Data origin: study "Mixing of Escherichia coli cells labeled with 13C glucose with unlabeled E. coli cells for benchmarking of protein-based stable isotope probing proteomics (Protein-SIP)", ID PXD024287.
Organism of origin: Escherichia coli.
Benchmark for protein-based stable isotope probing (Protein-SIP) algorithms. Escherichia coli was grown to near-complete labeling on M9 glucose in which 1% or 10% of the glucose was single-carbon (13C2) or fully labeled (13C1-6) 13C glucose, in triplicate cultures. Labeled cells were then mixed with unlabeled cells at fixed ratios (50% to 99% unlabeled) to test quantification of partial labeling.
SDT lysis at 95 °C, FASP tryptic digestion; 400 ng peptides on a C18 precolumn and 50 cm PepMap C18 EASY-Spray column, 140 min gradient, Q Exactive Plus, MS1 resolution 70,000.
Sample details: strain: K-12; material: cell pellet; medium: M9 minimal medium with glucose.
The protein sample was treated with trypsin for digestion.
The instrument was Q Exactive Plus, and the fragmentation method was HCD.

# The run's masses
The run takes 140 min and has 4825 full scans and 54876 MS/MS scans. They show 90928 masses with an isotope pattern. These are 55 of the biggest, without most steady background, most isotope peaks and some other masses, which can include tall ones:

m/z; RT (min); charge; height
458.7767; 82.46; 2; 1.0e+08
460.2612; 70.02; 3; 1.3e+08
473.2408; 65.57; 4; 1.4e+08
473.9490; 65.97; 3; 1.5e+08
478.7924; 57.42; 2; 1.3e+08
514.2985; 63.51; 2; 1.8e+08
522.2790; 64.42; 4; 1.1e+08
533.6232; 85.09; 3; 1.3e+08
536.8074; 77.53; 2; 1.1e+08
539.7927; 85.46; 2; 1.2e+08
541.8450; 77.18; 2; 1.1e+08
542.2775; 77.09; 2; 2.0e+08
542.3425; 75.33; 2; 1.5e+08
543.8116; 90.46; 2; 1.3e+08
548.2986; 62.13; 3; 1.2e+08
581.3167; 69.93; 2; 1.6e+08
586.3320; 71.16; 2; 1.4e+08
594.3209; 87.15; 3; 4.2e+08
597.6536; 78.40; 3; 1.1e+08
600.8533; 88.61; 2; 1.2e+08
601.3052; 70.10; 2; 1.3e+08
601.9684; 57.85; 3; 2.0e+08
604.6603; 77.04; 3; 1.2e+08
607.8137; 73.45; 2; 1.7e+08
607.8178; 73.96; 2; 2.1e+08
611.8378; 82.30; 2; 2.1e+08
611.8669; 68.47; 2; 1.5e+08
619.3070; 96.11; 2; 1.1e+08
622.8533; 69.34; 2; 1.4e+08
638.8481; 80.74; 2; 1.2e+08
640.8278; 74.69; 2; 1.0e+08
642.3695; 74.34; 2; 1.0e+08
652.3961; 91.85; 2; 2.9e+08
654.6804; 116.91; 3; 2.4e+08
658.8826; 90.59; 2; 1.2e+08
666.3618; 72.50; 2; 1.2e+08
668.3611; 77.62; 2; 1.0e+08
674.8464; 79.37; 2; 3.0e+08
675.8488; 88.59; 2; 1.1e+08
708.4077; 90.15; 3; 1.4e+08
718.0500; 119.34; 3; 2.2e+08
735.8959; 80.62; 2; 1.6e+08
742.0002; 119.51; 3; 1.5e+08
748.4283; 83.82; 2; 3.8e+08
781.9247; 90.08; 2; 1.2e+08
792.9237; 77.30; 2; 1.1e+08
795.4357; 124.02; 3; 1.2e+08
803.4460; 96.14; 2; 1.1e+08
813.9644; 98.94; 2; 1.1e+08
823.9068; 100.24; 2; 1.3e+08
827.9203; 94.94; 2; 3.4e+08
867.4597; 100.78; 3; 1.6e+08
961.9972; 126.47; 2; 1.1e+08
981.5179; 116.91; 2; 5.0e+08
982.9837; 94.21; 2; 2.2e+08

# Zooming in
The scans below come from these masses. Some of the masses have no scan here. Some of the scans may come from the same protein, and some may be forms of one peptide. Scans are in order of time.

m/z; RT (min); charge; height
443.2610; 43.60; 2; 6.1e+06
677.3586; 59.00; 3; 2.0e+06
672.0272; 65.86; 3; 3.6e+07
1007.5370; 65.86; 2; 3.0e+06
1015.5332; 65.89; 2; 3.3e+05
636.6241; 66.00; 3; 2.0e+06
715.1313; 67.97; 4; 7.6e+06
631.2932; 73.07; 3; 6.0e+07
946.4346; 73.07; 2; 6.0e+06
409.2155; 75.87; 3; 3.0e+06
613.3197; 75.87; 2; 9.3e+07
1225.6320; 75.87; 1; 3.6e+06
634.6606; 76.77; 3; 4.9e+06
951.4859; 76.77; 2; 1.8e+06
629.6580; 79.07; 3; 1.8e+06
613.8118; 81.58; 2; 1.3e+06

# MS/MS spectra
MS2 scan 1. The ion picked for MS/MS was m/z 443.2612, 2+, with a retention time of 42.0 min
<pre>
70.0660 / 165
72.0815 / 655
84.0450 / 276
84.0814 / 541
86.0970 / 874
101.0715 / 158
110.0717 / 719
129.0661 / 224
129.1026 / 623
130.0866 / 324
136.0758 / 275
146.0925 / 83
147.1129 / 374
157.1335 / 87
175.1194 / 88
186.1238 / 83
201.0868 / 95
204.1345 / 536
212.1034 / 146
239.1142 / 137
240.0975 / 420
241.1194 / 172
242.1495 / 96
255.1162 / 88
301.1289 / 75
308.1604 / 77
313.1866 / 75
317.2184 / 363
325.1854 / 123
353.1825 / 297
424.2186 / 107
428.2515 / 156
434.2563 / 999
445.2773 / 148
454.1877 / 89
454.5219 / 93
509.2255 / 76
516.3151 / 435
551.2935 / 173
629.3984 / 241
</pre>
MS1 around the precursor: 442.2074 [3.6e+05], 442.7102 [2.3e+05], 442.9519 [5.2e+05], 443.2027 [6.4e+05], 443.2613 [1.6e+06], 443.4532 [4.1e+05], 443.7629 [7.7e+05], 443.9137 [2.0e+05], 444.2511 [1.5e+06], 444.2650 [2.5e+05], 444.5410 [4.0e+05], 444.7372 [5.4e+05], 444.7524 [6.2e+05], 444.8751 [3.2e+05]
Peak assignments:
147.1129  y1
204.1345  y2
317.2184  y3
445.2773  y4
516.3151  y5
629.3984  y6
129.1026  y1-H2O
130.0866  y1-NH3
186.1238  y2-H2O
428.2515  y4-NH3
239.1142  b2-H2O
240.0975  b2-NH3
353.1825  b3-NH3
424.2186  b4-NH3
551.2935  b5-H2O
101.0715  a1
434.2563  parent-H2O^2
242.1495  int(QL)
313.1866  int(QLA)
84.0450  imm(Q-NH3)
84.0814  imm(K-NH3)
86.0970  imm(L/I)
Proposed peptide: QQLAQLGK
Estimated probability: 99%

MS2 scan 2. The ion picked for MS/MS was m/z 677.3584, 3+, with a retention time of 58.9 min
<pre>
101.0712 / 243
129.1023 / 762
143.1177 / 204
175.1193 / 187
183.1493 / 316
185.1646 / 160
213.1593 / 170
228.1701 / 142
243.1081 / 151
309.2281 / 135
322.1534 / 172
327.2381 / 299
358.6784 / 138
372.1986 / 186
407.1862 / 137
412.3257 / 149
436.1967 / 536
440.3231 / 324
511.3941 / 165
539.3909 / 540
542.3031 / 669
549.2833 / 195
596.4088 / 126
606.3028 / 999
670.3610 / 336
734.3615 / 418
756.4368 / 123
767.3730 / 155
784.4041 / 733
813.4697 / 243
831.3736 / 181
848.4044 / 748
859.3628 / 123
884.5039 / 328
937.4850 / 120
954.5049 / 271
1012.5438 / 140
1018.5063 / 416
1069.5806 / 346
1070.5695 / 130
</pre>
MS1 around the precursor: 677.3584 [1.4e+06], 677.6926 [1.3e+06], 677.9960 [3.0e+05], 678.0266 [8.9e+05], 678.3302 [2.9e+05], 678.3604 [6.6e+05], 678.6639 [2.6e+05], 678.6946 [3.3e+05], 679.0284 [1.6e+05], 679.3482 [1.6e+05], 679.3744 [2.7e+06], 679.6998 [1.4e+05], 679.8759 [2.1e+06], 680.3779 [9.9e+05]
Peak assignments:
175.1193  y1
322.1534  y2
436.1967  y3
549.2833  y4
606.3028  y5
734.3615  y6
848.4044  y7
1018.5063  y9
228.1701  b2
327.2381  b3
440.3231  b4
539.3909  b5
596.4088  b6
756.4368  b7
813.4697  b8
884.5039  b9
1069.5806  b11
372.1986  y3-CH4SO
542.3031  y5-CH4SO
670.3610  y6-CH4SO
784.4041  y7-CH4SO
831.3736  y7-NH3
954.5049  y9-CH4SO
309.2281  b3-H2O
412.3257  a4
511.3941  a5
185.1646  int(VI-CO)
213.1593  int(VI)
243.1081  int(NQ)
101.0712  imm(Q)
Proposed peptide: KVVIVGC[Carbamidomethyl]GAQGLNQGLNM[Oxidation]R
Estimated probability: 99%

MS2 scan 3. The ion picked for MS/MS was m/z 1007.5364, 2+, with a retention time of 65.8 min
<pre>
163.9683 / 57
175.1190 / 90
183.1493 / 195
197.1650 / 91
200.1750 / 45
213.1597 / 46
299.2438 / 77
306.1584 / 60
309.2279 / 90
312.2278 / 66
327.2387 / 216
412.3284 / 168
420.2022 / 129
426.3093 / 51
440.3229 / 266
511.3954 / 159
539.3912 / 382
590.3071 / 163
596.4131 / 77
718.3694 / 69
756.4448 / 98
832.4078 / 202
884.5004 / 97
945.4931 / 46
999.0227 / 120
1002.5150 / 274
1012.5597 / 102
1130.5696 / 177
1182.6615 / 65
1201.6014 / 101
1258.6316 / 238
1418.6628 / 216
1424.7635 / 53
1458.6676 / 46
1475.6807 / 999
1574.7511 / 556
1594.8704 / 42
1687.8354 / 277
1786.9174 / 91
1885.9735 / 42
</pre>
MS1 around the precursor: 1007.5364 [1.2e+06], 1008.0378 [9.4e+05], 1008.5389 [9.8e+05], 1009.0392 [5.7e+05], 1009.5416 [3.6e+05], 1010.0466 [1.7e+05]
Against scan 2, the neutral mass is about 16.00 Da lighter. The peaks in common include that scan's b3, b4, b5, b6, b7, b9 and y1. Moved by the same mass: scan 2's y2 to 306.1584, y3 to 420.2022, y5 to 590.3071, y6 to 718.3694, y7 to 832.4078.
Peak assignments:
175.1190  y1
306.1584  y2
420.2022  y3
590.3071  y5
718.3694  y6
832.4078  y7
945.4931  y8
1002.5150  y9
1130.5696  y10
1201.6014  y11
1258.6316  y12
1418.6628  y13
1475.6807  y14
1574.7511  y15
1687.8354  y16
1786.9174  y17
1885.9735  y18
327.2387  b3
440.3229  b4
539.3912  b5
596.4131  b6
756.4448  b7
884.5004  b9
1012.5597  b10
1182.6615  b12
1424.7635  b14
1594.8704  b16
1458.6676  y14-NH3
309.2279  b3-H2O
200.1750  a2
299.2438  a3
412.3284  a4
511.3954  a5
999.0227  parent-NH3^2
213.1597  int(VI)
312.2278  int(VVI)
Proposed peptide: KVVIVGC[Carbamidomethyl]GAQGLNQGLNMR
Estimated probability: 99%

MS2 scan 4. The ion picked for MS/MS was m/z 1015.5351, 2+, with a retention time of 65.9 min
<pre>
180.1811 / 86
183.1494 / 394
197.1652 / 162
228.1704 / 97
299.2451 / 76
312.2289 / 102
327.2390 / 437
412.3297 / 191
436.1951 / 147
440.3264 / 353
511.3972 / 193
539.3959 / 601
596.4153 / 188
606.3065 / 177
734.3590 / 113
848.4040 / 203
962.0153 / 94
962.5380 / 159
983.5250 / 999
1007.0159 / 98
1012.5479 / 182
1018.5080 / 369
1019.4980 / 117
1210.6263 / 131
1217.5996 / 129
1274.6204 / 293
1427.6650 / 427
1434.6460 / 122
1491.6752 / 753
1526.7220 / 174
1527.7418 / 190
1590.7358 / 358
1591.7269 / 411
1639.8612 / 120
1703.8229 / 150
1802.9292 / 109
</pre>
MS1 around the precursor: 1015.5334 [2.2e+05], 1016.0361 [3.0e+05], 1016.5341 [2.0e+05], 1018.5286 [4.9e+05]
The same neutral mass as scan 2, at another charge, but 7 min later. The peaks in common include scan 2's b4, b5, b6, y3, y5, y6, y7 and y9.
Peak assignments:
436.1951  y3
606.3065  y5
734.3590  y6
848.4040  y7
1018.5080  y9
1217.5996  y11
1274.6204  y12
1434.6460  y13
1491.6752  y14
1590.7358  y15
1703.8229  y16
1802.9292  y17
228.1704  b2
327.2390  b3
440.3264  b4
539.3959  b5
596.4153  b6
1012.5479  b10
1210.6263  y12-CH4SO
299.2451  a3
412.3297  a4
511.3972  a5
1007.0159  parent-NH3^2
312.2289  int(VVI)
1591.7269  y15 iso1
Proposed peptide: KVVIVGC[Carbamidomethyl]GAQGLNQGLNM[Oxidation]R
Estimated probability: 99%

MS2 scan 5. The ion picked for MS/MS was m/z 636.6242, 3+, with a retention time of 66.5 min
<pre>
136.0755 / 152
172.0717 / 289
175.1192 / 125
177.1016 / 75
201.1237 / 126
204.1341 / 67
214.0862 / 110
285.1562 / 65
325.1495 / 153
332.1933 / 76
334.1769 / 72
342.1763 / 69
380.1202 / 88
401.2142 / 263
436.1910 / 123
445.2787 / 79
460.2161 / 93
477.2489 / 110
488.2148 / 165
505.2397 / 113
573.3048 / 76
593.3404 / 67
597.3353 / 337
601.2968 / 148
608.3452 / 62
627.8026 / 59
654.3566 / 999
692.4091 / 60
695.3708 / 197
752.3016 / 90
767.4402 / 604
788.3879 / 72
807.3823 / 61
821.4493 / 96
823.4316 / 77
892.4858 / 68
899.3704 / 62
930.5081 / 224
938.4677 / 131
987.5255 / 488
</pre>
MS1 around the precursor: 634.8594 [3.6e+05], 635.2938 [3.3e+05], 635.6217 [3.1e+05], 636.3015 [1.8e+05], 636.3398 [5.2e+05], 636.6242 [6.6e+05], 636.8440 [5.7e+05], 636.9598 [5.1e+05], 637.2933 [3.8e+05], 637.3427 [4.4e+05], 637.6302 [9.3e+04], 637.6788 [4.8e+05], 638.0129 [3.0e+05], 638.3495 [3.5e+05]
Peak assignments:
204.1341  y2
332.1933  y3
445.2787  y4
608.3452  y5
695.3708  y6
823.4316  y8
938.4677  y9
807.3823  y15^2
752.3016  b6
899.3704  b7
136.0755  imm(Y)
Proposed peptide: FM[Oxidation]GRDEFADGASYLQGK
Estimated probability: 99%

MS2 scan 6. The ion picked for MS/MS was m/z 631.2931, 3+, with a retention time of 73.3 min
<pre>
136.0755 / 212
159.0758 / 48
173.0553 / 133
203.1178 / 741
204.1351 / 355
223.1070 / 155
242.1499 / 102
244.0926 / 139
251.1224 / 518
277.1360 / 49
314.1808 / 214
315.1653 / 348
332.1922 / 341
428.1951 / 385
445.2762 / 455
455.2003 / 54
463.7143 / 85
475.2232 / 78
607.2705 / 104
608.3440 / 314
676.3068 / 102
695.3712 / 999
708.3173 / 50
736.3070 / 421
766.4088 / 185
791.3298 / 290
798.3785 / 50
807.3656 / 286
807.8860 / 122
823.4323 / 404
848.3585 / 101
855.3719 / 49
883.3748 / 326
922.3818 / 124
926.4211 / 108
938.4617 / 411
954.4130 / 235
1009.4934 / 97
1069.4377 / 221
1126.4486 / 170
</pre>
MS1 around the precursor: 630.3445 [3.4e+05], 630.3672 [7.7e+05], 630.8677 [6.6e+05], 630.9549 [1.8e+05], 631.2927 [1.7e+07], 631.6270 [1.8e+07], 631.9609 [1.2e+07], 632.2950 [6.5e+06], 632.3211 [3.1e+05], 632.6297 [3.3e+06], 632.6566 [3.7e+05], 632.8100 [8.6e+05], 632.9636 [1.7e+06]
Compared with scan 5, this peptide measures about 15.99 Da lighter. The peaks in common include scan 5's y2, y3, y4, y5, y6, y8 and y9. Shifted by that mass: scan 5's b6 to 736.3070, b7 to 883.3748.
Peak assignments:
204.1351  y2
332.1922  y3
445.2762  y4
608.3440  y5
695.3712  y6
766.4088  y7
823.4323  y8
938.4617  y9
1009.4934  y10
607.2705  b5
736.3070  b6
883.3748  b7
954.4130  b8
1069.4377  b9
314.1808  y3-H2O
315.1653  y3-NH3
798.3785  y15-H2O^2
251.1224  a2
708.3173  a6
926.4211  a8
159.0758  int(AS)
173.0553  int(DG)
242.1499  int(LQ)
244.0926  int(ADG)
136.0755  imm(Y)
Proposed peptide: FMGRDEFADGASYLQGK
Estimated probability: 99%

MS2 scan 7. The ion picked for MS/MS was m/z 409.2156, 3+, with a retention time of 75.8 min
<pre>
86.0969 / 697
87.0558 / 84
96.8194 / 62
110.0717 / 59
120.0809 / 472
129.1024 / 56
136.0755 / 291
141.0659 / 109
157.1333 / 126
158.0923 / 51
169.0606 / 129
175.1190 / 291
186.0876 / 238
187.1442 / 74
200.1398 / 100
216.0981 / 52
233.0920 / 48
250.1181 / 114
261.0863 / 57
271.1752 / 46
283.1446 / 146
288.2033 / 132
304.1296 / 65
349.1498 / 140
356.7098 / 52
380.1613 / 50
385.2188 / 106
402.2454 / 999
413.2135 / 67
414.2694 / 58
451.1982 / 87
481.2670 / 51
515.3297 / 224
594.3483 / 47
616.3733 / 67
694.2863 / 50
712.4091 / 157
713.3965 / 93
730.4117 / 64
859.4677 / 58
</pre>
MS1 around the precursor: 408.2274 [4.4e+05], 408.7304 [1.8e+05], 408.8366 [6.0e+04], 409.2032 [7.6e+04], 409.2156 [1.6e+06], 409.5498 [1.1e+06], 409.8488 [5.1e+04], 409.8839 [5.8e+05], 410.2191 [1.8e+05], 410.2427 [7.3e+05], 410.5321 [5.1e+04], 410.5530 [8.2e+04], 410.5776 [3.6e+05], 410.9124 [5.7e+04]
Peak assignments:
175.1190  y1
288.2033  y2
402.2454  y3
515.3297  y4
616.3733  y5
730.4117  y6
186.0876  b2
349.1498  b3
271.1752  y2-NH3
385.2188  y3-NH3
712.4091  y6-H2O
713.3965  y6-NH3
356.7098  y6-H2O^2
859.4677  y7-H2O
169.0606  b2-NH3
694.2863  b6-NH3
158.0923  a2
216.0981  int(NT)
86.0969  imm(L/I)
87.0558  imm(N)
120.0809  imm(F)
136.0755  imm(Y)
Proposed peptide: ANYFNTLNLR
Estimated probability: 99%

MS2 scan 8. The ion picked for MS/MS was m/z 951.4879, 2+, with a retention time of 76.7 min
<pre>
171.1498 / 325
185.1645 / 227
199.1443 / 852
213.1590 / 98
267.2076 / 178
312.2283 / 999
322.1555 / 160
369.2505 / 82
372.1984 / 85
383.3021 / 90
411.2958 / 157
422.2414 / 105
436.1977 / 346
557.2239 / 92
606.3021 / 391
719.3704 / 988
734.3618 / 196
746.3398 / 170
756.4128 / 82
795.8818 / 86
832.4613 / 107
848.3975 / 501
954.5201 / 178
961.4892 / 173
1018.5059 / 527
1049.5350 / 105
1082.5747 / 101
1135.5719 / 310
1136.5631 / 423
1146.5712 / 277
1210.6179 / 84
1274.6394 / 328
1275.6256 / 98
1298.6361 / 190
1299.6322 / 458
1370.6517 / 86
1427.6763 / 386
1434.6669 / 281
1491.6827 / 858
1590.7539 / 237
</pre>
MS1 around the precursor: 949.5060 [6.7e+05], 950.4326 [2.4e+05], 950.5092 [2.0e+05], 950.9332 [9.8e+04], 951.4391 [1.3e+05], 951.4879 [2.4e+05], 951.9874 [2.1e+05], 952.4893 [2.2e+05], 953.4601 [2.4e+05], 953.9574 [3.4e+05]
Relative to scan 2, this peptide measures about 128.09 Da lighter. The peaks in common include that scan's y2, y3, y5, y6, y7 and y9. Shifted by that mass: that scan's b3 to 199.1443 (b2 here), b4 to 312.2283 (b3 here), b5 to 411.2958 (b4 here), b9 to 756.4128 (b8 here).
Peak assignments:
322.1555  y2
436.1977  y3
606.3021  y5
734.3618  y6
848.3975  y7
961.4892  y8
1018.5059  y9
1146.5712  y10
1274.6394  y12
1434.6669  y13
1491.6827  y14
746.3398  y14^2
1590.7539  y15
795.8818  y15^2
199.1443  b2
312.2283  b3
411.2958  b4
756.4128  b8
372.1984  y3-CH4SO
1082.5747  y10-CH4SO
1370.6517  y13-CH4SO
1427.6763  y14-CH4SO
171.1498  a2
383.3021  a4
185.1645  int(VI-CO)
213.1590  int(VI)
369.2505  int(VIVG)
Proposed peptide: VVIVGC[Carbamidomethyl]GAQGLNQGLNM[Oxidation]R
Estimated probability: 99%
Likely also present: GNESDVYSSEIPAEFQK, charge 2, m/z 950.43; its peaks: y3 422.2414, y6 719.3704, y7 832.4613, y10 1135.5719, y11 1298.6361

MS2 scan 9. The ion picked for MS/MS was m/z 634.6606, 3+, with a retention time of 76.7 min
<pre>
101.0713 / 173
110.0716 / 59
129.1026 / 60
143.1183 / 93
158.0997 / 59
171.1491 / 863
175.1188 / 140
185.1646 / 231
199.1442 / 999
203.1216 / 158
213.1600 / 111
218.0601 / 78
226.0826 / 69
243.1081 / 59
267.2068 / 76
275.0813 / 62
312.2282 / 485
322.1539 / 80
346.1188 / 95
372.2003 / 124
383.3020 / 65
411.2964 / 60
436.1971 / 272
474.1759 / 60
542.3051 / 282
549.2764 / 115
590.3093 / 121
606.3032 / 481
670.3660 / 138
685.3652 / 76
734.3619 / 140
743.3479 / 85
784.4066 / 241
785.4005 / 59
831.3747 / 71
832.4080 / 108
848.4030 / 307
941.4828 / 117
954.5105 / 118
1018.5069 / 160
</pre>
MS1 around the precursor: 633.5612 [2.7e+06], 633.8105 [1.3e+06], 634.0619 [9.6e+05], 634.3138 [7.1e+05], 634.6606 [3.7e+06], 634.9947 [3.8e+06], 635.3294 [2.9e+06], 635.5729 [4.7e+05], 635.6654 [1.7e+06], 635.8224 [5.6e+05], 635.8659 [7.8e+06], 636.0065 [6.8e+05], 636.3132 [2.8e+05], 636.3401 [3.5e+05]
The same neutral mass as scan 8, in a different charge state and at about the same time. The peaks in common include that scan's b3, b4, y2, y3, y5, y6, y7 and y9.
Peak assignments:
175.1188  y1
322.1539  y2
436.1971  y3
549.2764  y4
606.3032  y5
734.3619  y6
848.4030  y7
1018.5069  y9
199.1442  b2
312.2282  b3
411.2964  b4
685.3652  b7
941.4828  b10
372.2003  y3-CH4SO
542.3051  y5-CH4SO
670.3660  y6-CH4SO
784.4066  y7-CH4SO
831.3747  y7-NH3
954.5105  y9-CH4SO
171.1491  a2
383.3020  a4
185.1646  int(VI-CO)
213.1600  int(VI)
218.0601  int(GC[Carbamidomethyl])
243.1081  int(NQ)
275.0813  int(GC[Carbamidomethyl]G)
346.1188  int(GC[Carbamidomethyl]GA)
101.0713  imm(Q)
Proposed peptide: VVIVGC[Carbamidomethyl]GAQGLNQGLNM[Oxidation]R
Estimated probability: 99%

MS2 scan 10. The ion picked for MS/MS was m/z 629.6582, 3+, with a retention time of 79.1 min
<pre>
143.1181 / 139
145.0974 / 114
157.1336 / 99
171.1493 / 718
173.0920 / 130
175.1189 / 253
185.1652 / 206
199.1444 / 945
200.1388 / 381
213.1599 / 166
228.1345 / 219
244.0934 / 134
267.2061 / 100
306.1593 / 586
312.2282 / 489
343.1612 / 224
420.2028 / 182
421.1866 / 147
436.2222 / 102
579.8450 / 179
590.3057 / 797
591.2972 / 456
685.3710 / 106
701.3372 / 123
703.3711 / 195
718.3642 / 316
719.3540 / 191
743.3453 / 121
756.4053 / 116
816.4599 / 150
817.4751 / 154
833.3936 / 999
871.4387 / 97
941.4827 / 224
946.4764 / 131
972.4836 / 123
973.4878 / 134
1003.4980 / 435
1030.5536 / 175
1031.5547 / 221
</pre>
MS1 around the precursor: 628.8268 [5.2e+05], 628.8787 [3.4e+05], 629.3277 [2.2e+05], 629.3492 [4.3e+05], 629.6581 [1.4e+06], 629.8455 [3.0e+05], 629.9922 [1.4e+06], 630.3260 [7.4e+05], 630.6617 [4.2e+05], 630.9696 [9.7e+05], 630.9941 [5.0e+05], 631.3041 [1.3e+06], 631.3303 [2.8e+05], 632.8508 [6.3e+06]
Against scan 9, the neutral mass is about 15.01 Da lighter. Shared peaks include that scan's b2, b3, b7, b10 and y1. Shifted by that mass: that scan's y7 to 833.3936, y9 to 1003.4980.
Peak assignments:
175.1189  y1
306.1593  y2
420.2028  y3
590.3057  y5
718.3642  y6
833.3936  y7
946.4764  y8
1003.4980  y9
199.1444  b2
312.2282  b3
685.3710  b7
756.4053  b8
941.4827  b10
701.3372  y6-NH3
171.1493  a2
185.1652  int(VI-CO)
200.1388  int(LN-CO)
213.1599  int(VI)
228.1345  int(LN)
244.0934  int(N[Deamidated]Q)
Proposed peptide: VVIVGC[Carbamidomethyl]GAQGLN[Deamidated]QGLNMR
Estimated probability: 50%
Runners-up: VVIVGC[Carbamidomethyl]GAQGLNQGLN[Deamidated]MR - 45%

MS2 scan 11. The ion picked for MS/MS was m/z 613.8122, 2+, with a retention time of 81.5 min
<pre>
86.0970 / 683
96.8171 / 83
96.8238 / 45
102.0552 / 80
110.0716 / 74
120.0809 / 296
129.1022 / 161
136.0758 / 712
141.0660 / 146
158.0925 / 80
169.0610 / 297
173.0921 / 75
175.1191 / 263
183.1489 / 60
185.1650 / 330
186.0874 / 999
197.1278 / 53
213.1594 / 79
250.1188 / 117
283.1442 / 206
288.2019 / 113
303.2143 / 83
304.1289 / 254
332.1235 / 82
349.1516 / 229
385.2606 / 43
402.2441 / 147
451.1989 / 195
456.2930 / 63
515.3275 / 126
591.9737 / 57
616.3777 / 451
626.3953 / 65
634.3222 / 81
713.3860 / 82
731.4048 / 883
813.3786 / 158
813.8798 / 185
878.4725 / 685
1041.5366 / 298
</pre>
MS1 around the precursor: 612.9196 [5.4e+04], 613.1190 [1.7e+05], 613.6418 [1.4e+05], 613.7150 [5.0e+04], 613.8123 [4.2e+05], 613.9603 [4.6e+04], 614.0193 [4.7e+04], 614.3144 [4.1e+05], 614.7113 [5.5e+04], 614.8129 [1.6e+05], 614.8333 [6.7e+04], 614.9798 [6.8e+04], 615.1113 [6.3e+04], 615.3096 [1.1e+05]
Relative to scan 7, this peptide measures about 0.98 Da heavier. Recurring here: that scan's b2, b3, y1, y2, y3, y4 and y5. Shifted by that mass: scan 7's y6 to 731.4048.
Peak assignments:
175.1191  y1
288.2019  y2
402.2441  y3
515.3275  y4
616.3777  y5
731.4048  y6
878.4725  y7
1041.5366  y8
186.0874  b2
349.1516  b3
169.0610  b2-NH3
332.1235  b3-NH3
158.0925  a2
86.0970  imm(L/I)
120.0809  imm(F)
136.0758  imm(Y)
Proposed peptide: ANYFN[Deamidated]TLNLR
Estimated probability: 99%

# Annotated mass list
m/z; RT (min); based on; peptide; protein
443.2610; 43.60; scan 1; QQLAQLGK; ilvC
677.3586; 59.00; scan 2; KVVIVGC[Carbamidomethyl]GAQGLNQGLNM[Oxidation]R; ilvC
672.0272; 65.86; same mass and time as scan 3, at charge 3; KVVIVGC[Carbamidomethyl]GAQGLNQGLNMR; ilvC
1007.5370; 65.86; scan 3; KVVIVGC[Carbamidomethyl]GAQGLNQGLNMR; ilvC
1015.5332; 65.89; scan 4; KVVIVGC[Carbamidomethyl]GAQGLNQGLNM[Oxidation]R; ilvC
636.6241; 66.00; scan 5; FM[Oxidation]GRDEFADGASYLQGK; ilvC
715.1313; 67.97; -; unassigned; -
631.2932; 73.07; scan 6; FMGRDEFADGASYLQGK; ilvC
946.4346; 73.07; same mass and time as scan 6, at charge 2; FMGRDEFADGASYLQGK; ilvC
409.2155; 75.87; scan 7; ANYFNTLNLR; ilvC
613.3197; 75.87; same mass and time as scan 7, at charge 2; ANYFNTLNLR; ilvC
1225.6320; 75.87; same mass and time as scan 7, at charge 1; ANYFNTLNLR; ilvC
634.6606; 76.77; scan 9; VVIVGC[Carbamidomethyl]GAQGLNQGLNM[Oxidation]R; ilvC
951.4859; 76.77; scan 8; VVIVGC[Carbamidomethyl]GAQGLNQGLNM[Oxidation]R; ilvC
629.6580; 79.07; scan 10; VVIVGC[Carbamidomethyl]GAQGLN[Deamidated]QGLNMR (site uncertain); ilvC
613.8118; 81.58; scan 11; ANYFN[Deamidated]TLNLR; ilvC

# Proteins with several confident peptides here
- Scans 1, 2, 3, 4, 5, 6, 7, 8, 9, 10 and 11: 5 peptides of Ketol-acid reductoisomerase (NADP(+)) (ilvC, P05793). These scans cover residues 2-19 and 22-57 of its 491 residues.